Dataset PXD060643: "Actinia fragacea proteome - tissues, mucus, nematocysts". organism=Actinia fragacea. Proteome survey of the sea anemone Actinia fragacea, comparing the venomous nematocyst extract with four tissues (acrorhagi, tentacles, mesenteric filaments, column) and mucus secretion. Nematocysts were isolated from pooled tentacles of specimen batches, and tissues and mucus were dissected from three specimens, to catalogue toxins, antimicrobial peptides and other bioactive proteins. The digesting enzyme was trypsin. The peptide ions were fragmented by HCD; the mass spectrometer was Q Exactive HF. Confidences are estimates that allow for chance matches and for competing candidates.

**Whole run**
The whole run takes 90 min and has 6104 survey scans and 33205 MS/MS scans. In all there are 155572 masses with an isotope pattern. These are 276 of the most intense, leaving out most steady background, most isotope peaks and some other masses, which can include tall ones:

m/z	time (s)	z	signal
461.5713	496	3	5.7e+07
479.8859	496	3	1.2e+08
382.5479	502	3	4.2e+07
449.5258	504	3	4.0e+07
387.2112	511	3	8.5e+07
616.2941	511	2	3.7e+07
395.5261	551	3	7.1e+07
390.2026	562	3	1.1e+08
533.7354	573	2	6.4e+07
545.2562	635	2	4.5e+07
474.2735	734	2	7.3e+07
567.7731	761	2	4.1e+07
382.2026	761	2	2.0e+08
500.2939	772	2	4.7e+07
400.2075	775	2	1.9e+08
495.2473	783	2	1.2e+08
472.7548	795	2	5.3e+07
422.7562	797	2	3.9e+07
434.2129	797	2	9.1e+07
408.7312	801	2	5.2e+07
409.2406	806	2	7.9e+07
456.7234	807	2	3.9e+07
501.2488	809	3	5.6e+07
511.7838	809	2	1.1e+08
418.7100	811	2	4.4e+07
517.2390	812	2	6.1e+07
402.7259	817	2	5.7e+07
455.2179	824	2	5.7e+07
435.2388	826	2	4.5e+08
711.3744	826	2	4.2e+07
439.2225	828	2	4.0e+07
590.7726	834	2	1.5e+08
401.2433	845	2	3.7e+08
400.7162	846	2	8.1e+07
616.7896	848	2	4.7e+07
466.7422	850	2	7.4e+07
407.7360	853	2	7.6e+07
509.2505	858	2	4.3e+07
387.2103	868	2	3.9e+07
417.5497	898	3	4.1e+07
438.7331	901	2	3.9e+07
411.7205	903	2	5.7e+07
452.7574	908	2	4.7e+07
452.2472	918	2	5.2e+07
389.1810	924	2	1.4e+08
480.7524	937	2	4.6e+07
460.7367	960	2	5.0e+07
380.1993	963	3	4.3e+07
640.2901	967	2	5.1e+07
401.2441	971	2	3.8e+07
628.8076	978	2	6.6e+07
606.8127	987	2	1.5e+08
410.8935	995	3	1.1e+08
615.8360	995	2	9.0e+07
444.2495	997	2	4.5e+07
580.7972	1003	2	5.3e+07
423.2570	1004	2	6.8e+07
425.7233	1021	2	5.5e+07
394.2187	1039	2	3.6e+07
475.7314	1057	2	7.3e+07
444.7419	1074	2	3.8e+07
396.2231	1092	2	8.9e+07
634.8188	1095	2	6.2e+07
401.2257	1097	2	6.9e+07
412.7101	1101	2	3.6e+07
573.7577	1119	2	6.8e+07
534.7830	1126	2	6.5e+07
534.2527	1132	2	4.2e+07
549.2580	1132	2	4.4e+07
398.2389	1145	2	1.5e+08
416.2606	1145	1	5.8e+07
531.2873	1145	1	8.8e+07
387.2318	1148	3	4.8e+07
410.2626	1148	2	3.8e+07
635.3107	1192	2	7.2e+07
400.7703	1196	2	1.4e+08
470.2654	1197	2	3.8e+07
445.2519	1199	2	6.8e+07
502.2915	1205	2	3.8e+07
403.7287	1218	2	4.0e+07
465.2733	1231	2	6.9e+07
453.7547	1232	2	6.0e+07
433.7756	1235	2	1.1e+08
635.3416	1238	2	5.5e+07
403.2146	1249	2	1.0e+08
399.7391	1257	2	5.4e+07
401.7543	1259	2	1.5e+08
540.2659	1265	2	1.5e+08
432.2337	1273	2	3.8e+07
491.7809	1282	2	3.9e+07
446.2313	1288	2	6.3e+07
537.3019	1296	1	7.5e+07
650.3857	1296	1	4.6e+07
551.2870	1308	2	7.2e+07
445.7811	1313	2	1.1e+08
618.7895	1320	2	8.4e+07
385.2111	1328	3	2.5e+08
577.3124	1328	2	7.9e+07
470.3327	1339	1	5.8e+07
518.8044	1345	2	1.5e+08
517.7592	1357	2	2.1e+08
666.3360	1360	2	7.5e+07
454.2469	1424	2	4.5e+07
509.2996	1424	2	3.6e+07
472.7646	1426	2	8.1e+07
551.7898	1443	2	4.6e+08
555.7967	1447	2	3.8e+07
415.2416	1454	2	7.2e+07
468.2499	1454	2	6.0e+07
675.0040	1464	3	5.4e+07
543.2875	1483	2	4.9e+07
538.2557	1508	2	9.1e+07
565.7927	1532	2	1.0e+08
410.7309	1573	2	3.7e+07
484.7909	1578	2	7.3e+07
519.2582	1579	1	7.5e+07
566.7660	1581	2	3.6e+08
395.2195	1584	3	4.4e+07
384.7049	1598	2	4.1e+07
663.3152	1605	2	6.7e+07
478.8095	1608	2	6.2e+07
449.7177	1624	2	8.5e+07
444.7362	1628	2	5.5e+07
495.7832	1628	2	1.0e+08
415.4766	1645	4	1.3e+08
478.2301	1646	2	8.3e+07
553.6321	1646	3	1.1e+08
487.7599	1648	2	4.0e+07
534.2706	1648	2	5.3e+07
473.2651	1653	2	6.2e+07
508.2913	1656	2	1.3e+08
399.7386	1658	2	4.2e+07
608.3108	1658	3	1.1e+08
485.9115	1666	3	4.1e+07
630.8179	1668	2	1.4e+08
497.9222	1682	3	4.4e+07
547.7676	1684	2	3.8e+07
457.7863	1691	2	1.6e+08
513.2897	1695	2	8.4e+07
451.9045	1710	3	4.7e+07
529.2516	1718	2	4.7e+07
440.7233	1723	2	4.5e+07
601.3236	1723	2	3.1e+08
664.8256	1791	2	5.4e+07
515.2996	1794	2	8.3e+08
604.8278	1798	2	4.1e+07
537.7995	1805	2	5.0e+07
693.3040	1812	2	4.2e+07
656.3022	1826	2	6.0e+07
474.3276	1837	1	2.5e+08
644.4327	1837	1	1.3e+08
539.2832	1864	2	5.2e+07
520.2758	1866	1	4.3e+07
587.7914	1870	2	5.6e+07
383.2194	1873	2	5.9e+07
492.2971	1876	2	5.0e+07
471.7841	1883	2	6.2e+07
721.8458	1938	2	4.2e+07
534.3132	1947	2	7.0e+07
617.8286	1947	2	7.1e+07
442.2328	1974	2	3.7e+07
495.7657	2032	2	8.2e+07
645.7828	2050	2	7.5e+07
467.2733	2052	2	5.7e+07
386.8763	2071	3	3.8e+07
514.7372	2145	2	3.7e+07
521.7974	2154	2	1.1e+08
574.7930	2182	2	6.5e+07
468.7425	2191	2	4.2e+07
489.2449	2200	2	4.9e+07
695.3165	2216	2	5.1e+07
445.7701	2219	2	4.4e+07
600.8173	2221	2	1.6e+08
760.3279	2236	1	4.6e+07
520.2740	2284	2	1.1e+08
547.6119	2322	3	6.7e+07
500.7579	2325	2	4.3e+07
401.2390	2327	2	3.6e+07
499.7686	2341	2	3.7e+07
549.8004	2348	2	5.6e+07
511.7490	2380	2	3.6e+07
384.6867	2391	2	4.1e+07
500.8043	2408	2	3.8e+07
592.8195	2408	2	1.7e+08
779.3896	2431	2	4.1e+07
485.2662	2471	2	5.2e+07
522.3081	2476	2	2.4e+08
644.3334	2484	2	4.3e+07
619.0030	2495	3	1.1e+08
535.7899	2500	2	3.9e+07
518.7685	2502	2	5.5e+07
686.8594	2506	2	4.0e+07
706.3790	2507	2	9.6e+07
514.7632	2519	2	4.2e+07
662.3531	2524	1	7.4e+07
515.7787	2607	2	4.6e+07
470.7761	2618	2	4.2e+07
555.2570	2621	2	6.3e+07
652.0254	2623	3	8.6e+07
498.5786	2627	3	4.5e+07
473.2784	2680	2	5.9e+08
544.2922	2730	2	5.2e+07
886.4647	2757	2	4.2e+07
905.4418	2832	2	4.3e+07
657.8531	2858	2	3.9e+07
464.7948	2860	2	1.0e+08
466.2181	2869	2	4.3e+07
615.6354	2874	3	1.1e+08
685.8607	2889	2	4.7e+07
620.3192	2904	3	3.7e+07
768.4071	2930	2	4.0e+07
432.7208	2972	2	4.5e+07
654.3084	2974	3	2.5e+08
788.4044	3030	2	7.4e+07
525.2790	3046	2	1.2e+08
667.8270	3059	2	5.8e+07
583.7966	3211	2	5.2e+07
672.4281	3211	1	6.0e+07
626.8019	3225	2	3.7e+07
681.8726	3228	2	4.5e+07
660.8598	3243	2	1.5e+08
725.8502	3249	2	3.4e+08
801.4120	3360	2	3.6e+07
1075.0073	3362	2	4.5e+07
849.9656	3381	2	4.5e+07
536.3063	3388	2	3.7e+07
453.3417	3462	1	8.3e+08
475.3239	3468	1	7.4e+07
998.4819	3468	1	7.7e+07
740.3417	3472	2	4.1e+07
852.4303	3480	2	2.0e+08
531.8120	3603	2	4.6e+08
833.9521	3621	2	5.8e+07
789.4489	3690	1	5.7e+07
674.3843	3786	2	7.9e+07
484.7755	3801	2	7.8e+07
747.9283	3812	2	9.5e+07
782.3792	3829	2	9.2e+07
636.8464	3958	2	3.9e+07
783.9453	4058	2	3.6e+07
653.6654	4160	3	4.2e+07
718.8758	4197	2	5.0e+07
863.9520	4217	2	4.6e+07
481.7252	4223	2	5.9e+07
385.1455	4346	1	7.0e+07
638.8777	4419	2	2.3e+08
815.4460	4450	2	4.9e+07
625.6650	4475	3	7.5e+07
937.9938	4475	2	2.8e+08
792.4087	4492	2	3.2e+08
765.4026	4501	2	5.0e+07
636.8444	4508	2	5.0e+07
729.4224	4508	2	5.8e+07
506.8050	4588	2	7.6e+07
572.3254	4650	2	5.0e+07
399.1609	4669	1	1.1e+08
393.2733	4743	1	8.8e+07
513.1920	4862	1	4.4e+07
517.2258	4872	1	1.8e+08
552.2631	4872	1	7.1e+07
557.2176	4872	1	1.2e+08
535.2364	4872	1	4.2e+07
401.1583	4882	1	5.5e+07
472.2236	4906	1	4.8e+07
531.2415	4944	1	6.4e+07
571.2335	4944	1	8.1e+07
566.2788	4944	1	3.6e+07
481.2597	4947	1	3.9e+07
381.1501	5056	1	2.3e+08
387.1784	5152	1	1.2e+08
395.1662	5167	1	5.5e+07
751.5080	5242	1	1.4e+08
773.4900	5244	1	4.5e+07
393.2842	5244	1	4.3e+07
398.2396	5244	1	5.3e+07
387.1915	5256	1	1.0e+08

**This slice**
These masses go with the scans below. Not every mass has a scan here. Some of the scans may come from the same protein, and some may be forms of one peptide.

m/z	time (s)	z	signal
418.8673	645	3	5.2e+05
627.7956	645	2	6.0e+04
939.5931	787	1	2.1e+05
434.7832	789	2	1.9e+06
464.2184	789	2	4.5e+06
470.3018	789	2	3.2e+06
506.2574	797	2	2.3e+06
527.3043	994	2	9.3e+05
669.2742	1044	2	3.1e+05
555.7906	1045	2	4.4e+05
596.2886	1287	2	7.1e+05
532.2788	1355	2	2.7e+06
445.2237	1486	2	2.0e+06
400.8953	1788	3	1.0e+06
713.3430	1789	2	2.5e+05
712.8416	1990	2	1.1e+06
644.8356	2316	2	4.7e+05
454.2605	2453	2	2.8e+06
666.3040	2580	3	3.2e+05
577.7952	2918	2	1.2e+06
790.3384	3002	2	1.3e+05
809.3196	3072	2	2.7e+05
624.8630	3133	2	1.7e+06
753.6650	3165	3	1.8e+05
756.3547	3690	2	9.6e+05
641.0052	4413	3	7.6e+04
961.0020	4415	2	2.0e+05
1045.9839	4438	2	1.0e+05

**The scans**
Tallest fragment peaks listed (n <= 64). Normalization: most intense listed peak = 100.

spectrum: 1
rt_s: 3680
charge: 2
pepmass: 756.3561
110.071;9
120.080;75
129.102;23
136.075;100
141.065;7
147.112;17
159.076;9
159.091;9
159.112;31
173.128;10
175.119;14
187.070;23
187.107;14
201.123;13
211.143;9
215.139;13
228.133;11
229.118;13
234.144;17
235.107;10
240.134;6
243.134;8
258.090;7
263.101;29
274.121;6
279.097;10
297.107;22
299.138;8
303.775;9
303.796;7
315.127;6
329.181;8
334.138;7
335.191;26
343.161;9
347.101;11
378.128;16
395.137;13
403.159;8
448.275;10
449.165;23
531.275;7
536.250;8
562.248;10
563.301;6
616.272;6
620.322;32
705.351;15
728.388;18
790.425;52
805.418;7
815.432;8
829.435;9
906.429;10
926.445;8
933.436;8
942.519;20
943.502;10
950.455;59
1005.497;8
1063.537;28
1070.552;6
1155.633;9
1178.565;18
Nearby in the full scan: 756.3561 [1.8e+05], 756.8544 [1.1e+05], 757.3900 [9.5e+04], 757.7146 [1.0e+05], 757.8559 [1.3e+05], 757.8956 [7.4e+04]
Peak annotations: 120.080 is F immonium, 950.455 is y9, 790.425 is y8, 620.322 is y6, 263.101 is internal-DF, 1063.537 is y10, 335.191 is y3, 129.102 is y1-H2O, 187.070 is b2, 449.165 is b4, 1178.565 is y11, 234.144 is y2, 147.112 is y1, 378.128 is internal-DFD, 201.123 is internal-DL-CO, 215.139 is internal-IT, 229.118 is internal-DL, 228.133 is internal-GLG, 235.107 is internal-DF-CO, 448.275 is y4, 562.248 is b5, 159.076 is a2, 343.161 is internal-GLGD, 933.436 is y9-NH3, 334.138 is b3, 274.121 is internal-LC(+57.02), 563.301 is y5
Rank 1: ADFDLC(+57.02)GLGDITSK - near certain
From: Uncharacterized protein LOC116308701 (LOC116308701, A0A6P8J5P9, Actinia tenebrosa)

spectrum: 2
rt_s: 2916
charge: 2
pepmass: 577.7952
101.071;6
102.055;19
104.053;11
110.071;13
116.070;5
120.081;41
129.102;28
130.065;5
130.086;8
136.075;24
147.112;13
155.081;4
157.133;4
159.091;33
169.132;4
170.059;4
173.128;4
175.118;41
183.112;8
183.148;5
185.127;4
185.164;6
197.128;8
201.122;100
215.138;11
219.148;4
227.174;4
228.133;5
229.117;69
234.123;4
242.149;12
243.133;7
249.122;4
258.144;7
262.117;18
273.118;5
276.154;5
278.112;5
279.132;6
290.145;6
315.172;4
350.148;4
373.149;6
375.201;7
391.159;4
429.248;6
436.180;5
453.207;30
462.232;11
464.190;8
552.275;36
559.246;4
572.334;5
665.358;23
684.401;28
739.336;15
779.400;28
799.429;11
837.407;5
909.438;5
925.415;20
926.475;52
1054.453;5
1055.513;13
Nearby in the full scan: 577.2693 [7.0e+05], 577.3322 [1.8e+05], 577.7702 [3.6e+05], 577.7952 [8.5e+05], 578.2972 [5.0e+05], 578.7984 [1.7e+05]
Peak annotations: 201.122 is a2, 229.117 is b2, 926.475 is y7, 175.118 is y1, 120.081 is F immonium, 552.275 is y4, 453.207 is y3, 779.400 is y6, 136.075 is Y immonium, 665.358 is y5, 102.055 is E immonium, 262.117 is internal-FN, 1055.513 is y8, 375.201 is internal-FNL, 290.145 is y2, 373.149 is internal-EFN-H2O, 228.133 is internal-NL, 273.118 is y2-NH3, 909.438 is y7-NH3, 436.180 is y3-NH3, 391.159 is internal-EFN, 234.123 is internal-FN-CO
Rank 1: VEFNLVYDR - near certain
From: coproporphyrinogen oxidase (LOC116291989, A0A6P8HGW6, Actinia tenebrosa)

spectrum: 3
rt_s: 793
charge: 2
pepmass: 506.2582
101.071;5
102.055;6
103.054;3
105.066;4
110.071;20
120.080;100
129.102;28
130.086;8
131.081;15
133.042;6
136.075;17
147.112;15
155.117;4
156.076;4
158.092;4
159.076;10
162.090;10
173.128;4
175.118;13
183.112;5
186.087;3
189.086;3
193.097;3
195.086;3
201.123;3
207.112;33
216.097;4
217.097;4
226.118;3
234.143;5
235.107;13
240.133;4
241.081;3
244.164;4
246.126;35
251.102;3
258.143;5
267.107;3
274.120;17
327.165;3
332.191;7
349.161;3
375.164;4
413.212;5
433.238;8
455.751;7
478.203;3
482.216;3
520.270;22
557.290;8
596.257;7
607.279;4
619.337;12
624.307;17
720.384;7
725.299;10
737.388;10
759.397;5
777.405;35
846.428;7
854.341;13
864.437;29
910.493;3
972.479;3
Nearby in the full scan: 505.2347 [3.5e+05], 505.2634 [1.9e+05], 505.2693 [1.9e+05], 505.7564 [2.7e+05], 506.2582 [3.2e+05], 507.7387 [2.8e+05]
Peak annotations: 120.080 is F immonium, 777.405 is y8, 207.112 is a2, 864.437 is y9, 129.102 is y1-H2O, 520.270 is y5, 274.120 is b3-H2O, 147.112 is y1, 131.081 is internal-GT-CO, 235.107 is b2, 619.337 is y6, 159.076 is internal-GT, 433.238 is y4, 130.086 is y1-NH3, 720.384 is y7, 332.191 is y3, 846.428 is y9-H2O, 258.143 is y2-NH3, 183.112 is internal-TV-H2O, 101.071 is Q immonium, 759.397 is y8-H2O, 375.164 is b4-H2O, 217.097 is b2-H2O, 158.092 is internal-GQ-CO, 173.128 is internal-TV-CO, 189.086 is internal-ST, 186.087 is internal-GQ, 201.123 is internal-TV
Rank 1: FSGTVSTGQK - near certain
From: Translation elongation factor 2-like (LOC116294198, A0A6P8HY58, Actinia tenebrosa)

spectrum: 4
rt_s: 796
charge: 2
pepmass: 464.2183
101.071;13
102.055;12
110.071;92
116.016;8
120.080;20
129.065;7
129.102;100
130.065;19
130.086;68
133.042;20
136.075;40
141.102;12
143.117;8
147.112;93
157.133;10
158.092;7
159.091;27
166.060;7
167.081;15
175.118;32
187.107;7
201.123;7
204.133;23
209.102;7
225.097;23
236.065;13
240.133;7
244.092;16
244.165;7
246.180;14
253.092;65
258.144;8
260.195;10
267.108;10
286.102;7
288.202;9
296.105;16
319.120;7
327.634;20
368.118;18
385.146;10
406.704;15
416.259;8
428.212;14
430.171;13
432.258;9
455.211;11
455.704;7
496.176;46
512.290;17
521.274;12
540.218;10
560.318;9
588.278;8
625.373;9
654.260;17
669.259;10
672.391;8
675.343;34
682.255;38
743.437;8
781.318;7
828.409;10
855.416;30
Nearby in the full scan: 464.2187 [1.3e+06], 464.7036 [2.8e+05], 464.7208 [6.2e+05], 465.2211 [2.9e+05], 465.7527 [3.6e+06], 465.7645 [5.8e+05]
Peak annotations: 129.102 is y1-H2O, 147.112 is y1, 110.071 is H immonium, 130.086 is y1-NH3, 253.092 is b2, 496.176 is b4, 682.255 is b5, 675.343 is y5, 159.091 is W immonium, 225.097 is a2, 368.118 is b3, 654.260 is a5, 244.092 is internal-DQ, 406.704 is y6++, 246.180 is y2, 101.071 is Q immonium, 430.171 is internal-DQW, 455.211 is prec-H2O++, 560.318 is y4, 432.258 is y3, 781.318 is b6, 455.704 is prec-NH3++
Rank 1: DHDQWVK - near certain
From: Uncharacterized protein LOC116303695 (LOC116303695, A0A6P8IRZ1, Actinia tenebrosa)

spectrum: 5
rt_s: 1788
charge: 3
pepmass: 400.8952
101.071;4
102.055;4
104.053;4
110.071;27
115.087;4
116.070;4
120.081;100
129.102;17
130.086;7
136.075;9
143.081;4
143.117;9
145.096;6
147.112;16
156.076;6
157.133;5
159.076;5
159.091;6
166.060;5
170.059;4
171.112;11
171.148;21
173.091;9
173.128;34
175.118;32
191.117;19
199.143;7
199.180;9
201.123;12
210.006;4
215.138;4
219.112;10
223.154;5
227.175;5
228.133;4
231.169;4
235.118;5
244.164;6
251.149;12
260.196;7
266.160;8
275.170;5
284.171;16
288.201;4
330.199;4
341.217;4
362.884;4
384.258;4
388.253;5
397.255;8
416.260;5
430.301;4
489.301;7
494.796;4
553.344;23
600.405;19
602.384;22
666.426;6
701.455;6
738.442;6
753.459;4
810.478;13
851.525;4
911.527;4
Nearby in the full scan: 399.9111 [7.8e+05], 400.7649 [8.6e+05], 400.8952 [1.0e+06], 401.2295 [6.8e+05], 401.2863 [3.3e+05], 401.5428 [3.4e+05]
Peak annotations: 120.081 is F immonium, 110.071 is H immonium, 553.344 is y5, 191.117 is a2, 129.102 is y1-H2O, 284.171 is y2, 147.112 is y1, 810.478 is y8, 219.112 is b2, 397.255 is y3, 266.160 is y2-H2O, 130.086 is y1-NH3, 666.426 is y6, 911.527 is y9, 753.459 is y7
Rank 1: FAATGSLGVIHK - near certain
From: 26S proteasome non-ATPase regulatory subunit 1 (LOC116295565, A0A6P8I2Z3, Actinia tenebrosa)

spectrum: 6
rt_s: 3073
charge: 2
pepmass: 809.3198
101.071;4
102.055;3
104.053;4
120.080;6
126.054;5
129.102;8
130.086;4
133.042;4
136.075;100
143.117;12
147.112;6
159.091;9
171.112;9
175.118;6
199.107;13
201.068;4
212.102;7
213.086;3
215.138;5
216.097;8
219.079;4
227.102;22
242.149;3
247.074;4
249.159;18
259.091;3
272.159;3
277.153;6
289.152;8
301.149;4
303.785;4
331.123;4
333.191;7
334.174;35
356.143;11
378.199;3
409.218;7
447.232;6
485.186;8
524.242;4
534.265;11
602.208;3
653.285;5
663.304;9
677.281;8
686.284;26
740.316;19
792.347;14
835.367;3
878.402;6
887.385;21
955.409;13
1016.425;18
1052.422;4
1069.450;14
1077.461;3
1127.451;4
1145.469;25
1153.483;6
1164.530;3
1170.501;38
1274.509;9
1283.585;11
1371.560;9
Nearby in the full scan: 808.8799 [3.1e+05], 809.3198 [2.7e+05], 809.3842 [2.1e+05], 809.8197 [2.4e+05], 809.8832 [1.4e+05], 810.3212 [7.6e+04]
Peak annotations: 686.284 is y11++, 1145.469 is y9, 887.385 is y7, 740.316 is y6, 1016.425 is y8, 356.143 is internal-PEE, 1274.509 is y10, 1371.560 is y11, 485.186 is internal-PEEE, 677.281 is y11-H2O++, 409.218 is y3, 175.118 is y1, 120.080 is F immonium, 653.285 is y5, 1127.451 is y9-H2O, 247.074 is b2, 104.053 is M immonium, 219.079 is a2, 524.242 is y4, 602.208 is b5, 102.055 is E immonium
Rank 1: MDPEEEFSEDSFR - near certain
From: Protein disulfide-isomerase (LOC116301764, A0A6P8IJX6, Actinia tenebrosa)

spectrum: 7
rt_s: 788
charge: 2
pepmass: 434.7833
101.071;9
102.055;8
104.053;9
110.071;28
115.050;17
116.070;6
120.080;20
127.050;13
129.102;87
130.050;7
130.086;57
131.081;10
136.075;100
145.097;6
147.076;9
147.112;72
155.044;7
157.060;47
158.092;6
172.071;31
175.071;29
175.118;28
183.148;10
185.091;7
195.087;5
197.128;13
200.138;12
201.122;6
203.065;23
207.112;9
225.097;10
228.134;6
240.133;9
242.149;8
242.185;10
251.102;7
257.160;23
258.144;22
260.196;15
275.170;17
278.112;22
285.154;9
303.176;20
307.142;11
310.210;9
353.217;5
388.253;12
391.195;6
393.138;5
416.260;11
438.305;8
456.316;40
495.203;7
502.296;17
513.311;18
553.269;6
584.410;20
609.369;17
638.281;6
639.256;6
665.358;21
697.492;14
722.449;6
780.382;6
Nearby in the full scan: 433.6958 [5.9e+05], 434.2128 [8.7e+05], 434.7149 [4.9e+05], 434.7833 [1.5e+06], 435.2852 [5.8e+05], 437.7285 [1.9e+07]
Peak annotations: 129.102 is y1-H2O, 147.112 is y1, 130.086 is y1-NH3, 456.316 is y4, 172.071 is b2, 257.160 is a3, 584.410 is y5, 609.369 is b6, 260.196 is y2, 697.492 is y6, 242.185 is y2-H2O, 310.210 is internal-PVI, 285.154 is b3, 438.305 is y4-H2O, 155.044 is b2-NH3, 722.449 is b7, 353.217 is b7-NH3++
Rank 1: GNLKPVIK - near certain
From: Protein disulfide-isomerase (LOC116301764, A0A6P8IJX6, Actinia tenebrosa)

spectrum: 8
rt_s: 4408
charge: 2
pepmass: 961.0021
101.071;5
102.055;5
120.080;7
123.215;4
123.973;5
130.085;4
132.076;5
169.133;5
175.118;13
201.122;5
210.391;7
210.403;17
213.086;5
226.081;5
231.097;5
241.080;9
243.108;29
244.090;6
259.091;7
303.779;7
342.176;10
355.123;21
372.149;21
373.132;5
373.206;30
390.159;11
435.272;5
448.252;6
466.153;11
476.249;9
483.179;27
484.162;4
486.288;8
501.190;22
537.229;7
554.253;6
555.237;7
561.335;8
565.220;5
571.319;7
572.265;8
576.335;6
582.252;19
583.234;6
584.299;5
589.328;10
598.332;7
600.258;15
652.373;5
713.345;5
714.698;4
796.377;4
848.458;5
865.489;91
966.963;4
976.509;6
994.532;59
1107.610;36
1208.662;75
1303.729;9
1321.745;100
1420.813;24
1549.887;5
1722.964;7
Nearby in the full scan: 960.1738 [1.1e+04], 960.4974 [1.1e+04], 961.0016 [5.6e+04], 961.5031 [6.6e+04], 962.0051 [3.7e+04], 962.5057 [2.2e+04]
Peak annotations: 1321.745 is y11, 865.489 is y7, 1208.662 is y10, 994.532 is y8, 1107.610 is y9, 243.108 is internal-NQ, 483.179 is b4-H2O, 1420.813 is y12, 501.190 is b4, 355.123 is b3-H2O, 372.149 is internal-ENQ, 582.252 is b5-H2O, 600.258 is b5, 175.118 is y1, 342.176 is internal-NQV, 1303.729 is y11-H2O, 241.080 is b2-H2O, 572.265 is a5, 120.080 is F immonium, 259.091 is b2, 598.332 is y4, 244.090 is internal-EN, 583.234 is b5-NH3, 231.097 is a2, 373.132 is b3, 101.071 is Q immonium, 226.081 is internal-EN-H2O, 102.055 is a1, 713.345 is b6, 652.373 is y11-H2O++, 435.272 is y3, 848.458 is y7-NH3, 796.377 is b7-H2O, 484.162 is b4-NH3
Rank 1: EENQVLTIEPGIYFIR - near certain
From: Xaa-Pro dipeptidase (LOC116293104, A0A6P8HKP6, Actinia tenebrosa)

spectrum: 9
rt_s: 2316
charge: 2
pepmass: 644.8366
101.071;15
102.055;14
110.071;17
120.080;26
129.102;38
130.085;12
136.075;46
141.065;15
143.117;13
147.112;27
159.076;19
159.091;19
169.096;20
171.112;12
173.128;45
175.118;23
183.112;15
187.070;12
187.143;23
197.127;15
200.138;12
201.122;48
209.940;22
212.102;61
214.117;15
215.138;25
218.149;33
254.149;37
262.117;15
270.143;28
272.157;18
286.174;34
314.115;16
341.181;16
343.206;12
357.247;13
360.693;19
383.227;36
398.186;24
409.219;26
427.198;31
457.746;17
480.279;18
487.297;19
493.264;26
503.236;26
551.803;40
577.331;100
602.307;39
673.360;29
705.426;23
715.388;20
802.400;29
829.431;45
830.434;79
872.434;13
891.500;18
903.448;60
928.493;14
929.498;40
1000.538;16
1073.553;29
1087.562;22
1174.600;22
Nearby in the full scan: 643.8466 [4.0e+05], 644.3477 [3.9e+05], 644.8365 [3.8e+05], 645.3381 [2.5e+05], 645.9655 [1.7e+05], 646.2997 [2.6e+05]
Peak annotations: 577.331 is y6, 551.803 is y10++, 383.227 is y4, 286.174 is y3, 705.426 is y7, 159.091 is W immonium, 159.076 is a2, 480.279 is y5, 891.500 is y8, 171.112 is y2-H2O, 187.070 is b2
Rank 1: ADPNWKPPPPAV - near certain
From: Protein disulfide-isomerase (LOC116301764, A0A6P8IJX6, Actinia tenebrosa)

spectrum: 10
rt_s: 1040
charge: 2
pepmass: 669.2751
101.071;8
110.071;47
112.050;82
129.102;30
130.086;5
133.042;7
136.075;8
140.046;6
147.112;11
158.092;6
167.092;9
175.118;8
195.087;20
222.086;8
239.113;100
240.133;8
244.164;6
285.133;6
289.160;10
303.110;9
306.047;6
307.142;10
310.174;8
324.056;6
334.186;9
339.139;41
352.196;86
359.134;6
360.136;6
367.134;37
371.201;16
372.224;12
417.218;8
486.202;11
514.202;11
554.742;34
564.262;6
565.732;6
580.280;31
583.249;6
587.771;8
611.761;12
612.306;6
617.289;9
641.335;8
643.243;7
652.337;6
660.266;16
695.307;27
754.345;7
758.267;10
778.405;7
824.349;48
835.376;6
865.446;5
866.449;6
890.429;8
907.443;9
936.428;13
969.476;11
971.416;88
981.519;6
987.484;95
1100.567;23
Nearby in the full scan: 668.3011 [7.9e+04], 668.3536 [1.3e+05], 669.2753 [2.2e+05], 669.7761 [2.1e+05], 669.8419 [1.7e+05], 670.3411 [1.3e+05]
Peak annotations: 971.416 is y8, 824.349 is y7, 110.071 is H immonium, 339.139 is a4, 367.134 is b4, 554.742 is y9++, 580.280 is y5, 695.307 is y6, 660.266 is prec-H2O++, 611.761 is y11++, 514.202 is b5, 758.267 is b7, 289.160 is y3, 417.218 is y4, 175.118 is y1, 136.075 is Y immonium, 101.071 is Q immonium, 643.243 is b6, 158.092 is y1-NH3, 583.249 is y10++
Rank 1: DGGHFEDYQGGR - near certain
From: Uncharacterized protein LOC116303695 (LOC116303695, A0A6P8IRZ1, Actinia tenebrosa)

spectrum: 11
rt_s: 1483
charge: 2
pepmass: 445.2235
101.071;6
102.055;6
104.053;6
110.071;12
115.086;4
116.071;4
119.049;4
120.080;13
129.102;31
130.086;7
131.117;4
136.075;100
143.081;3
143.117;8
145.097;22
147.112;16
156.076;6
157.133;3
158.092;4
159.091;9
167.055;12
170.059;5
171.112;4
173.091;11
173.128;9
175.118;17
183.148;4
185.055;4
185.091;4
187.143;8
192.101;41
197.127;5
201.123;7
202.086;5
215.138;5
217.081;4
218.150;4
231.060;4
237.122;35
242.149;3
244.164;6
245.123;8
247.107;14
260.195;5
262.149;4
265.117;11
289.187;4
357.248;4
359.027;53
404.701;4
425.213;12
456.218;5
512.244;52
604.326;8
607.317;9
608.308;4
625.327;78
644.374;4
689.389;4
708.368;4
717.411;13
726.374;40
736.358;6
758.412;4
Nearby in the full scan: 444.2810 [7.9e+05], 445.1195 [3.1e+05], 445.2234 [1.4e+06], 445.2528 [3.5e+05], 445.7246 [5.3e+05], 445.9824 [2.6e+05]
Peak annotations: 136.075 is Y immonium, 625.327 is y5, 512.244 is y4, 726.374 is y6, 237.122 is a2, 175.118 is y1, 247.107 is b2-H2O, 425.213 is y3, 265.117 is b2, 607.317 is y5-H2O, 173.128 is internal-LS-CO, 187.143 is internal-TL-CO, 245.123 is y2-NH3, 201.123 is internal-LS, 215.138 is internal-TL, 197.127 is internal-TL-H2O, 158.092 is y1-NH3, 262.149 is y2, 708.368 is y6-H2O
Rank 1: YTLSYSR - near certain
From: Uncharacterized protein LOC116303695 (LOC116303695, A0A6P8IRZ1, Actinia tenebrosa)

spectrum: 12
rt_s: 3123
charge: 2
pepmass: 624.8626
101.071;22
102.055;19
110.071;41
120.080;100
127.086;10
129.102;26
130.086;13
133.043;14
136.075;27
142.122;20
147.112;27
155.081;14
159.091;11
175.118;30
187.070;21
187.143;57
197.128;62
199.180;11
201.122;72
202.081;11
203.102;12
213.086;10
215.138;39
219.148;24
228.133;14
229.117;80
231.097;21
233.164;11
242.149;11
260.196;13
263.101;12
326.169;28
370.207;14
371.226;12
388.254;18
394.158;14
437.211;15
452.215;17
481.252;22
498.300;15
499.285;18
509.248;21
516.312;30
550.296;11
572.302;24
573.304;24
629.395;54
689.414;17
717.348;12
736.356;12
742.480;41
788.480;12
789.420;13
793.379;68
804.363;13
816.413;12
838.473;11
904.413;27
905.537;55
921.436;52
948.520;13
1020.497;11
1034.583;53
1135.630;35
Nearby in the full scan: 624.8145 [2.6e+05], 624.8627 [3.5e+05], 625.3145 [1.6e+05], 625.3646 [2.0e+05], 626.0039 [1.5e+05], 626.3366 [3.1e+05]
Peak annotations: 197.128 is b2-H2O, 187.143 is a2, 905.537 is y7, 629.395 is y5, 1034.583 is y8, 742.480 is y6, 215.138 is b2, 1135.630 is y9, 516.312 is y4, 326.169 is b3-H2O, 136.075 is Y immonium, 147.112 is y1, 129.102 is y1-H2O, 101.071 is Q immonium, 102.055 is E immonium, 388.254 is y3, 499.285 is y4-NH3, 498.300 is y4-H2O, 394.158 is internal-TEY, 370.207 is internal-LQQ, 130.086 is y1-NH3, 260.196 is y2, 371.226 is y3-NH3
Rank 1: ITEYLLQQLK - near certain
From: 26S proteasome non-ATPase regulatory subunit 1 (LOC116295565, A0A6P8I2Z3, Actinia tenebrosa)

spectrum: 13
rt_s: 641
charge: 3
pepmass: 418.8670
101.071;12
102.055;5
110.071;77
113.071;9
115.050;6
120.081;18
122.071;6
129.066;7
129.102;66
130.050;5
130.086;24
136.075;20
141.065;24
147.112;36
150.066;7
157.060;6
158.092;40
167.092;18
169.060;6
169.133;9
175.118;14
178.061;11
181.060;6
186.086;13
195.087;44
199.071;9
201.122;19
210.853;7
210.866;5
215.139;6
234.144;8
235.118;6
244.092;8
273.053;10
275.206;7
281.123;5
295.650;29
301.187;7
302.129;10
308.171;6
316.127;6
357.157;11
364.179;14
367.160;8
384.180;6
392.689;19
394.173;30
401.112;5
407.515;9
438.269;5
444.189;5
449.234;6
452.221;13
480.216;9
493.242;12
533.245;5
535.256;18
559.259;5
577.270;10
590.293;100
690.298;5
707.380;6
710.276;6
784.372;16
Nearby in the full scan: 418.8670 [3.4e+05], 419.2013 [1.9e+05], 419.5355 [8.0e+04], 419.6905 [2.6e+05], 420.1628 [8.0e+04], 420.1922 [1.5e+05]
Peak annotations: 590.293 is y5, 110.071 is H immonium, 129.102 is y1-H2O, 195.087 is internal-GH, 158.092 is a2, 147.112 is y1, 394.173 is y3, 295.650 is y5++, 130.086 is y1-NH3, 392.689 is y7++, 535.256 is y10++, 167.092 is internal-GH-CO, 784.372 is y7, 364.179 is y6++, 186.086 is b2, 101.071 is internal-AG-CO, 493.242 is y4, 357.157 is internal-PVC(+57.02), 234.144 is y2, 244.092 is internal-AGD, 129.066 is internal-AG, 235.118 is internal-HP, 169.060 is b2-NH3, 449.234 is y8++, 308.171 is internal-IGH, 384.180 is y7-NH3++, 444.189 is internal-PVC(+57.02)S
Rank 1: NAGDIGHPVC(+57.02)SK - near certain
From: Uncharacterized protein LOC116308701 (LOC116308701, A0A6P8J5P9, Actinia tenebrosa)

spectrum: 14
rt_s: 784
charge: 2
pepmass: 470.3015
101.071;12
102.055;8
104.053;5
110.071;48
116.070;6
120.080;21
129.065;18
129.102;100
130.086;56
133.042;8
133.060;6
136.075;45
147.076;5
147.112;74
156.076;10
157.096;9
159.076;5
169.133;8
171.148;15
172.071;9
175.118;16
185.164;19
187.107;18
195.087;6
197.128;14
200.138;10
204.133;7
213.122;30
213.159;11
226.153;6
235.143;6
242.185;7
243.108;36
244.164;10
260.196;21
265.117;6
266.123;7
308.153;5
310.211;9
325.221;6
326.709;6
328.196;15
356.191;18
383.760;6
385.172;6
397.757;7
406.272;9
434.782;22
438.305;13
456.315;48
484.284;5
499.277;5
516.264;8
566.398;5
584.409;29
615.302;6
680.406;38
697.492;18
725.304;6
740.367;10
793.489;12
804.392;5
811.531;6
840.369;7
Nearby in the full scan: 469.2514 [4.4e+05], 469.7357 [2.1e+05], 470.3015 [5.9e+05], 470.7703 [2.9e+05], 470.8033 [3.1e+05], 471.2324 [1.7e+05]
Compared with scan 7, this peptide measures about 71.04 Da heavier. The two peak together, so the shorter may have broken off the longer in the ion source. Shared peaks include scan 7's y1, y2, y4, y5 and y6. Shifted by that mass: scan 7's b2 to 243.108 (b3 here), b3 to 356.191 (b4 here), b6 to 680.406 (b7 here), b7 to 793.489 (b8 here).
Peak annotations: 129.102 is y1-H2O, 147.112 is y1, 130.086 is y1-NH3, 456.315 is y4, 680.406 is b7, 243.108 is b3, 584.409 is y5, 434.782 is y8++, 260.196 is y2, 185.164 is internal-VI-CO, 129.065 is b2, 697.492 is y6, 356.191 is b4, 328.196 is a4, 197.128 is internal-PV, 438.305 is y4-H2O, 793.489 is b8, 101.071 is a2, 213.159 is internal-VI, 406.272 is y7++, 310.211 is internal-PVI, 172.071 is internal-GN, 169.133 is internal-PV-CO, 397.757 is y7-NH3++, 242.185 is y2-H2O, 325.221 is internal-KPV, 226.153 is internal-KP, 811.531 is y7, 484.284 is b5
Rank 1: AGNLKPVIK - near certain
From: Protein disulfide-isomerase (LOC116301764, A0A6P8IJX6, Actinia tenebrosa)

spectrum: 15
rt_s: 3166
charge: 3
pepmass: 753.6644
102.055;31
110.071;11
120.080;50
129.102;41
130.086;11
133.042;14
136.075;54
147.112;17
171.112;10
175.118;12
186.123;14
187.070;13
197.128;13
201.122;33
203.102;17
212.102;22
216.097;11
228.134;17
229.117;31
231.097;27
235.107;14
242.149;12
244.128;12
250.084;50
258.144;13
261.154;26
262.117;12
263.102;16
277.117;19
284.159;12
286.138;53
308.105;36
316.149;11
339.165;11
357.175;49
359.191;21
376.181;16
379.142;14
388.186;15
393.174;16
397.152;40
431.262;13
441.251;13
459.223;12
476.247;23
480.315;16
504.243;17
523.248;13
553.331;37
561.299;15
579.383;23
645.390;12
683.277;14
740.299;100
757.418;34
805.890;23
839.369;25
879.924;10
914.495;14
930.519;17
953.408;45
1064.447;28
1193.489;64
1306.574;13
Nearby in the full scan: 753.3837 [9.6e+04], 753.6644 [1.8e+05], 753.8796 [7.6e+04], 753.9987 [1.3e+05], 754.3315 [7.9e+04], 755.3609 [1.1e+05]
Peak annotations: 740.299 is y6, 1193.489 is b11, 286.138 is internal-GLD, 120.080 is F immonium, 357.175 is internal-EIN, 953.408 is y8, 129.102 is y1-H2O, 102.055 is E immonium, 1064.447 is b10, 261.154 is y2, 839.369 is y7, 147.112 is y1, 376.181 is y3, 561.299 is b5, 133.042 is C(cam) immonium, 683.277 is y5, 1306.574 is b12, 523.248 is y4, 244.128 is b2, 216.097 is b4-NH3++, 339.165 is internal-EIN-H2O, 130.086 is y1-NH3
Rank 1: KDFGLDDSGEEINVGC(+57.02)FDNK - near certain
From: Protein disulfide-isomerase (LOC116301764, A0A6P8IJX6, Actinia tenebrosa)

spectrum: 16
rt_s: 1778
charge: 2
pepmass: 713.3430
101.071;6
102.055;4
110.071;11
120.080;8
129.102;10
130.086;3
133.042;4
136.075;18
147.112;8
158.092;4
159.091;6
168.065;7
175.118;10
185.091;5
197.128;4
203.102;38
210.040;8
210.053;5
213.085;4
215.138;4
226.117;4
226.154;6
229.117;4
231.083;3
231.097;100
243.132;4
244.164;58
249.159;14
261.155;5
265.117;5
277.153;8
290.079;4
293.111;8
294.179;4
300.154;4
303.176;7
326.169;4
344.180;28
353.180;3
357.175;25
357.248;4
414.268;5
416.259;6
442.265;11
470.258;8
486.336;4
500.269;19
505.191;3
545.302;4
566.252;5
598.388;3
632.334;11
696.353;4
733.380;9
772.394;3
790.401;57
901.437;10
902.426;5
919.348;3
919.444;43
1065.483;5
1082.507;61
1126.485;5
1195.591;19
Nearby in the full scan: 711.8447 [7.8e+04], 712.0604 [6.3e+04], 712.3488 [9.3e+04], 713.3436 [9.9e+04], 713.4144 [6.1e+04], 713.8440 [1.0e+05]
Peak annotations: 231.097 is b2, 1082.507 is y9, 790.401 is y7, 919.444 is y8, 203.102 is a2, 344.180 is b3, 1195.591 is y10, 136.075 is Y immonium, 249.159 is internal-IY-CO, 632.334 is y5, 901.437 is y8-H2O, 175.118 is y1, 733.380 is y6, 277.153 is internal-IY, 293.111 is internal-YE, 303.176 is y2, 416.259 is y3, 101.071 is Q immonium, 265.117 is internal-YE-CO, 1065.483 is y9-NH3, 243.132 is internal-EI, 215.138 is internal-EI-CO, 545.302 is y4, 213.085 is b2-H2O, 326.169 is b3-H2O, 158.092 is y1-NH3, 102.055 is E immonium, 772.394 is y7-H2O
Rank 1: TEIYEGTSEIQR - near certain
From: Short-chain specific acyl-CoA dehydrogenase, mitochondrial (LOC116288799, A0A6P8H554, Actinia tenebrosa)

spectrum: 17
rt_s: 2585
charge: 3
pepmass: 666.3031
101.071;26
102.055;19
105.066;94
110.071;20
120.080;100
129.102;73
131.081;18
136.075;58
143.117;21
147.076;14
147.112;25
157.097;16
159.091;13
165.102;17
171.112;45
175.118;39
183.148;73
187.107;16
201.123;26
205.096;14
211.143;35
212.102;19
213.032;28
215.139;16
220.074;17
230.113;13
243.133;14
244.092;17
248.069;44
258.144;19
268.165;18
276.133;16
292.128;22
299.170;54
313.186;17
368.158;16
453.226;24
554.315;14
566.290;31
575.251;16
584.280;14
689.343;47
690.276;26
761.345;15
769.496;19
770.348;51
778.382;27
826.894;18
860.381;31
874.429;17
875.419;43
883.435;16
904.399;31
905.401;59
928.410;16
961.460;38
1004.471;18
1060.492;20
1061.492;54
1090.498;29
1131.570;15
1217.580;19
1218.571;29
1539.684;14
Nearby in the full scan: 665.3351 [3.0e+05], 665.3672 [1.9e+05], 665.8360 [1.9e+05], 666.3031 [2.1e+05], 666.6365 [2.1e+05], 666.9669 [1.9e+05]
Peak annotations: 120.080 is F immonium, 136.075 is Y immonium, 770.348 is y13++, 248.069 is b2, 875.419 is y15++, 175.118 is y1, 961.460 is y8, 1090.498 is y9, 1218.571 is y10, 101.071 is Q immonium, 453.226 is y3, 110.071 is H immonium, 102.055 is E immonium, 826.894 is y14++, 268.165 is internal-PLG, 220.074 is a2, 874.429 is y7, 761.345 is y13-H2O++, 1539.684 is y13
Rank 1: SC(+57.02)PLGTYQESGNHLFMR - near certain
From: Uncharacterized protein LOC116308701 (LOC116308701, A0A6P8J5P9, Actinia tenebrosa)

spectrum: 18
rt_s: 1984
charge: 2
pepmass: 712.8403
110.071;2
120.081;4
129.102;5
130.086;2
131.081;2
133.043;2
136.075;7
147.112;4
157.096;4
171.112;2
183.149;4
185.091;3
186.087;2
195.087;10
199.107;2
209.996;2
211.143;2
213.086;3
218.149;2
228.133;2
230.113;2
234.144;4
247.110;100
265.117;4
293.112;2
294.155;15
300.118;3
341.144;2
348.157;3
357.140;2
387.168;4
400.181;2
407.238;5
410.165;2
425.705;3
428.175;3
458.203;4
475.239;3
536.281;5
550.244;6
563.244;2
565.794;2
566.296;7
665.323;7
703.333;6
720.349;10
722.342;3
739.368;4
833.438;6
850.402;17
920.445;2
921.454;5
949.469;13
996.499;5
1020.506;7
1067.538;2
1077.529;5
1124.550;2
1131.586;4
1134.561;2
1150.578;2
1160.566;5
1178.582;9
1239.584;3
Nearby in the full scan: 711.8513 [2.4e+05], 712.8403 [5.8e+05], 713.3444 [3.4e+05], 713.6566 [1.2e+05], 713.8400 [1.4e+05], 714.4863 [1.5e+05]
Peak annotations: 247.110 is y2, 850.402 is b8, 294.155 is b3, 949.469 is b9, 195.087 is b2, 1178.582 is b12, 665.323 is b6, 1020.506 is b10, 1077.529 is b11, 536.281 is b5, 1160.566 is b12-H2O, 407.238 is b4, 387.168 is y4-H2O, 458.203 is y5-H2O, 722.342 is b7, 475.239 is b9++, 348.157 is y3, 425.705 is b8++, 110.071 is H immonium, 171.112 is internal-VA, 186.087 is internal-GQ, 1150.578 is a12, 230.113 is internal-AGT, 199.107 is internal-TP, 228.133 is internal-QV
Rank 1: GHVIEEGQVAGTPM - near certain
From: Translation elongation factor 2-like (LOC116294198, A0A6P8HY58, Actinia tenebrosa)

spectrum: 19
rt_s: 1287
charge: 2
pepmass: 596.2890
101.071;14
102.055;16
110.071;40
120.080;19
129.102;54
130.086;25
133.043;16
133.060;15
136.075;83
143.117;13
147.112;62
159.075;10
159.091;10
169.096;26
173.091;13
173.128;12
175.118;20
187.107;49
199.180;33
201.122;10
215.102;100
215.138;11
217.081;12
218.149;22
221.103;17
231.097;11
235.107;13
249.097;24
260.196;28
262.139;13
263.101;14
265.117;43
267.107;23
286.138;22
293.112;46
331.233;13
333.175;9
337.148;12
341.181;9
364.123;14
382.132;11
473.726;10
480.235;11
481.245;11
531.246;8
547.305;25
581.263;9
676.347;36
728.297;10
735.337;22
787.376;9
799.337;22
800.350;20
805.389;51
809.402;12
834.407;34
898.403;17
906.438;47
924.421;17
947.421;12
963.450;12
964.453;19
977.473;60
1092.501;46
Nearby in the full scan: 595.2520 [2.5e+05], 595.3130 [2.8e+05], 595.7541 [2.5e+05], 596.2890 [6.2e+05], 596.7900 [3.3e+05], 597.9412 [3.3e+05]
Peak annotations: 215.102 is b2, 147.112 is y1, 977.473 is y9, 129.102 is y1-H2O, 805.389 is y7, 187.107 is a2, 906.438 is y8, 1092.501 is y10, 676.347 is y6, 547.305 is y5, 130.086 is y1-NH3, 286.138 is b3, 218.149 is y2, 102.055 is E immonium, 331.233 is y3, 480.235 is y9-H2O++, 201.122 is y2-NH3, 787.376 is y7-H2O
Rank 1: VDATEESELAK - near certain
From: Protein disulfide-isomerase (LOC116301764, A0A6P8IJX6, Actinia tenebrosa)

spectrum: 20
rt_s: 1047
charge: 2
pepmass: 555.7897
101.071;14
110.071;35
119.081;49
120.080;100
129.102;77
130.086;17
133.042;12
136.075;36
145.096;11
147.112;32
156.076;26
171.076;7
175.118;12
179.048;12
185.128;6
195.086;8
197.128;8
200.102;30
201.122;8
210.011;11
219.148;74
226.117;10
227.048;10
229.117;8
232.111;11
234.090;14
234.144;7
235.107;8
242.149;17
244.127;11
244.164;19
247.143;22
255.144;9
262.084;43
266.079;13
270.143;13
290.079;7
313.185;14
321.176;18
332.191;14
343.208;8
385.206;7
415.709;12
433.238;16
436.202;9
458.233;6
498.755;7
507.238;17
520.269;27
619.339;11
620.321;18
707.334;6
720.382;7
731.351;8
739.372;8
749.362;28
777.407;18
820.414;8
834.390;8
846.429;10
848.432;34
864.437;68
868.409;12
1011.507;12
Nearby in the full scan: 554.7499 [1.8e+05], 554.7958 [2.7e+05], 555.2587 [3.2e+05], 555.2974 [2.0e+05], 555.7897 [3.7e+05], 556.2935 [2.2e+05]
Against scan 3, this peptide measures about 99.06 Da heavier. Shared peaks include scan 3's y1, y3, y4, y5, y6, y7, y8 and y9.
Peak annotations: 120.080 is F immonium, 129.102 is y1-H2O, 219.148 is a2, 864.437 is y9, 147.112 is y1, 520.269 is y5, 247.143 is b2, 777.407 is y8, 130.086 is y1-NH3, 433.238 is y4, 332.191 is y3, 101.071 is Q immonium, 1011.507 is y10, 619.339 is y6, 846.429 is y9-H2O, 720.382 is y7
Rank 1: VFSGTVSTGQK - near certain
From: Translation elongation factor 2-like (LOC116294198, A0A6P8HY58, Actinia tenebrosa)

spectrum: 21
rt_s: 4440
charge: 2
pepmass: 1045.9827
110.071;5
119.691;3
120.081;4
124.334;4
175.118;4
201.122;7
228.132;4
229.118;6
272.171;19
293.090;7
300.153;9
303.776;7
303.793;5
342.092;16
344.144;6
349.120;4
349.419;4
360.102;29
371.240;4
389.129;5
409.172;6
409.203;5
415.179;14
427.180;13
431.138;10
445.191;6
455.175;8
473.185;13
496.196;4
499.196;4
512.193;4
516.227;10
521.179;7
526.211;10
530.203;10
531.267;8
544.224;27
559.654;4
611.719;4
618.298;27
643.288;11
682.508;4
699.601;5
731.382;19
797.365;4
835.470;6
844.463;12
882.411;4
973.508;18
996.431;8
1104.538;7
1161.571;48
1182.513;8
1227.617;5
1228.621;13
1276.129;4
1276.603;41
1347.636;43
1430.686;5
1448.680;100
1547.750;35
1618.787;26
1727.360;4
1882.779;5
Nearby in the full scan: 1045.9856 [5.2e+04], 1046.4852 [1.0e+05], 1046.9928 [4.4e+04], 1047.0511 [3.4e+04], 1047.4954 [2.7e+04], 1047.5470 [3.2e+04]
Peak annotations: 1448.680 is y13, 1161.571 is y10, 1347.636 is y12, 1276.603 is y11, 1547.750 is y14, 360.102 is b3, 618.298 is y5, 544.224 is b5, 1618.787 is y15, 272.171 is y2, 731.382 is y6, 973.508 is y8, 342.092 is b3-H2O, 415.179 is internal-DDIA, 473.185 is b4, 844.463 is y7, 643.288 is b6, 526.211 is b5-H2O, 516.227 is a5, 300.153 is internal-DIA, 531.267 is y4, 455.175 is b4-H2O, 201.122 is internal-VT, 1104.538 is y9, 229.118 is internal-DI, 445.191 is a4, 344.144 is internal-DDI, 1430.686 is y13-H2O, 797.365 is b8-H2O, 371.240 is y3, 175.118 is y1
Rank 1: EDDIAVTADGMELLSC(+57.02)VPR - near certain
From: Xaa-Pro dipeptidase (LOC116293104, A0A6P8HKP6, Actinia tenebrosa)

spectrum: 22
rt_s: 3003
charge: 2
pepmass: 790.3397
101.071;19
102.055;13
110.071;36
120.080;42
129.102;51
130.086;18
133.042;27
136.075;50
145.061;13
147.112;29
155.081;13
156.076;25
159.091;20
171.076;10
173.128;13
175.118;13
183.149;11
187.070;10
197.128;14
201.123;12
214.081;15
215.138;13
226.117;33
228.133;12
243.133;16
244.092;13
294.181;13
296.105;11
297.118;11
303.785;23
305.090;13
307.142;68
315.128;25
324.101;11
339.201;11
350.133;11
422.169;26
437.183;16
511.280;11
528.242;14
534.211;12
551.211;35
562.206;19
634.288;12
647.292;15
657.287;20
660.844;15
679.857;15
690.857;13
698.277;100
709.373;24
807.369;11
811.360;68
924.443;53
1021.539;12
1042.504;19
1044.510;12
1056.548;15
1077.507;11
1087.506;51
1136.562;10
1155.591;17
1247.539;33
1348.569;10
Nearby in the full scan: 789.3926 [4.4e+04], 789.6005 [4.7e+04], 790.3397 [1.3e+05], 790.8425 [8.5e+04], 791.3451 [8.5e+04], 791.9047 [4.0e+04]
Peak annotations: 698.277 is y5, 307.142 is y2, 811.360 is y6, 924.443 is y7, 129.102 is y1-H2O, 1087.506 is y8, 136.075 is Y immonium, 120.080 is F immonium, 551.211 is y4, 1247.539 is y9, 147.112 is y1, 133.042 is C(cam) immonium, 422.169 is y3, 315.128 is b4-H2O, 130.086 is y1-NH3, 437.183 is internal-C(+57.02)YL, 214.081 is b3-H2O, 145.061 is b2, 102.055 is E immonium, 324.101 is internal-C(+57.02)Y, 296.105 is internal-C(+57.02)Y-CO
Rank 1: GSSTC(+57.02)YLIFEDC(+57.02)K - near certain
From: Short-chain specific acyl-CoA dehydrogenase, mitochondrial (LOC116288799, A0A6P8H554, Actinia tenebrosa)

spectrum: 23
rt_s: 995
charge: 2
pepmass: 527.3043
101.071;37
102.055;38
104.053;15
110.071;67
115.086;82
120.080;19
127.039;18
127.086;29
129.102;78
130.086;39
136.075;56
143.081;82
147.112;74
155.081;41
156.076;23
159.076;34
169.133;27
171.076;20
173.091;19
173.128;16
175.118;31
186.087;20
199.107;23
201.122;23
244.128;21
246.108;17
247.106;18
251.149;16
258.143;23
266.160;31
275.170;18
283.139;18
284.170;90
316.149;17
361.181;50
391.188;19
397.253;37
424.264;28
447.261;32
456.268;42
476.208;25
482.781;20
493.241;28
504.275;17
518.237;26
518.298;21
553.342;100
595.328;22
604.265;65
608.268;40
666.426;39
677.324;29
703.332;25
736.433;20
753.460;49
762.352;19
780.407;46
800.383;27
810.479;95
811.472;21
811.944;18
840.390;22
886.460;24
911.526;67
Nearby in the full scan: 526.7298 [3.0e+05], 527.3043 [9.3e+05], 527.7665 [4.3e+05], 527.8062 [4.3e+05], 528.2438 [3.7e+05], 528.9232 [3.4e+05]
Against scan 5, the neutral mass is about 147.07 Da lighter. The peaks in common include scan 5's y1, y2, y3, y5, y6, y7, y8 and y9.
Peak annotations: 553.342 is y5, 810.479 is y8, 284.170 is y2, 115.086 is a2, 143.081 is b2, 129.102 is y1-H2O, 147.112 is y1, 911.526 is y9, 110.071 is H immonium, 753.460 is y7, 456.268 is y9++, 155.081 is internal-AT-H2O, 130.086 is y1-NH3, 666.426 is y6, 397.253 is y3, 159.076 is internal-TG, 447.261 is y9-H2O++, 266.160 is y2-H2O, 258.143 is internal-GSL, 201.122 is internal-SL, 244.128 is b3, 518.298 is prec-H2O++, 482.781 is y10-H2O++, 736.433 is y7-NH3, 173.091 is internal-AT, 283.139 is b4-H2O, 246.108 is internal-TGS, 251.149 is internal-IH, 173.128 is internal-SL-CO
Rank 1: AATGSLGVIHK - near certain
From: 26S proteasome non-ATPase regulatory subunit 1 (LOC116295565, A0A6P8I2Z3, Actinia tenebrosa)

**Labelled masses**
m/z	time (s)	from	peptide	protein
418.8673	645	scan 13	NAGDIGHPVC(+57.02)SK	Uncharacterized protein LOC116308701 (A0A6P8J5P9)
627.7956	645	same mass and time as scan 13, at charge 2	NAGDIGHPVC(+57.02)SK	Uncharacterized protein LOC116308701 (A0A6P8J5P9)
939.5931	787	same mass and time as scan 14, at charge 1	AGNLKPVIK	Protein disulfide-isomerase (A0A6P8IJX6)
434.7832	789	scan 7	GNLKPVIK	Protein disulfide-isomerase (A0A6P8IJX6)
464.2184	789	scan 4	DHDQWVK	Uncharacterized protein LOC116303695 (A0A6P8IRZ1)
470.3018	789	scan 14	AGNLKPVIK	Protein disulfide-isomerase (A0A6P8IJX6)
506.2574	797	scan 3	FSGTVSTGQK	Translation elongation factor 2-like (A0A6P8HY58)
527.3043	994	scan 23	AATGSLGVIHK	26S proteasome non-ATPase regulatory subunit 1 (A0A6P8I2Z3)
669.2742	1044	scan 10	DGGHFEDYQGGR	Uncharacterized protein LOC116303695 (A0A6P8IRZ1)
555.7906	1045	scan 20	VFSGTVSTGQK	Translation elongation factor 2-like (A0A6P8HY58)
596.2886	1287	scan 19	VDATEESELAK	Protein disulfide-isomerase (A0A6P8IJX6)
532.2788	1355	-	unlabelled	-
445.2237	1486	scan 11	YTLSYSR	Uncharacterized protein LOC116303695 (A0A6P8IRZ1)
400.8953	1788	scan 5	FAATGSLGVIHK	26S proteasome non-ATPase regulatory subunit 1 (A0A6P8I2Z3)
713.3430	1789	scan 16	TEIYEGTSEIQR	Short-chain specific acyl-CoA dehydrogenase, mitochondrial (A0A6P8H554)
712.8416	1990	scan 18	GHVIEEGQVAGTPM	Translation elongation factor 2-like (A0A6P8HY58)
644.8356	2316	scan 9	ADPNWKPPPPAV	Protein disulfide-isomerase (A0A6P8IJX6)
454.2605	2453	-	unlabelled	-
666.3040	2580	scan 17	SC(+57.02)PLGTYQESGNHLFMR	Uncharacterized protein LOC116308701 (A0A6P8J5P9)
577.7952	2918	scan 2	VEFNLVYDR	coproporphyrinogen oxidase (A0A6P8HGW6)
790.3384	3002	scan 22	GSSTC(+57.02)YLIFEDC(+57.02)K	Short-chain specific acyl-CoA dehydrogenase, mitochondrial (A0A6P8H554)
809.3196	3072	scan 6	MDPEEEFSEDSFR	Protein disulfide-isomerase (A0A6P8IJX6)
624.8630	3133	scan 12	ITEYLLQQLK	26S proteasome non-ATPase regulatory subunit 1 (A0A6P8I2Z3)
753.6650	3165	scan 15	KDFGLDDSGEEINVGC(+57.02)FDNK	Protein disulfide-isomerase (A0A6P8IJX6)
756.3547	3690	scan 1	ADFDLC(+57.02)GLGDITSK	Uncharacterized protein LOC116308701 (A0A6P8J5P9)
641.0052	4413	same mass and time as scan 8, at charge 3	EENQVLTIEPGIYFIR	Xaa-Pro dipeptidase (A0A6P8HKP6)
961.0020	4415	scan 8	EENQVLTIEPGIYFIR	Xaa-Pro dipeptidase (A0A6P8HKP6)
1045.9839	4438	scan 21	EDDIAVTADGMELLSC(+57.02)VPR	Xaa-Pro dipeptidase (A0A6P8HKP6)

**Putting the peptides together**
- Scans 1, 13 and 17: 3 peptides of Uncharacterized protein LOC116308701 (LOC116308701, A0A6P8J5P9, Actinia tenebrosa). These scans cover residues 25-38, 349-360 and 479-495 of its 1300 residues.
- Scans 3, 18 and 20: 3 peptides of Translation elongation factor 2-like (LOC116294198, A0A6P8HY58, Actinia tenebrosa). These scans cover residues 399-409 and 751-764 of its 841 residues.
- Scans 4, 10 and 11: 3 peptides of Uncharacterized protein LOC116303695 (LOC116303695, A0A6P8IRZ1, Actinia tenebrosa). These scans cover residues 124-130, 132-138 and 295-306 of its 699 residues.
- Scans 5, 12 and 23: 3 peptides of 26S proteasome non-ATPase regulatory subunit 1 (LOC116295565, A0A6P8I2Z3, Actinia tenebrosa). These scans cover residues 415-426 and 470-479 of its 1023 residues.
- Scans 6, 7, 9, 14, 15 and 19: 6 peptides of Protein disulfide-isomerase (LOC116301764, A0A6P8IJX6, Actinia tenebrosa). These scans cover residues 166-177, 233-243, 460-479, 485-497 and 505-513 of its 641 residues.
- Scans 8 and 21: 2 peptides of Xaa-Pro dipeptidase (LOC116293104, A0A6P8HKP6, Actinia tenebrosa). These scans cover residues 403-418 and 451-469 of its 495 residues.
- Scans 16 and 22: 2 peptides of Short-chain specific acyl-CoA dehydrogenase, mitochondrial (LOC116288799, A0A6P8H554, Actinia tenebrosa). These scans cover residues 243-255 and 396-407 of its 420 residues.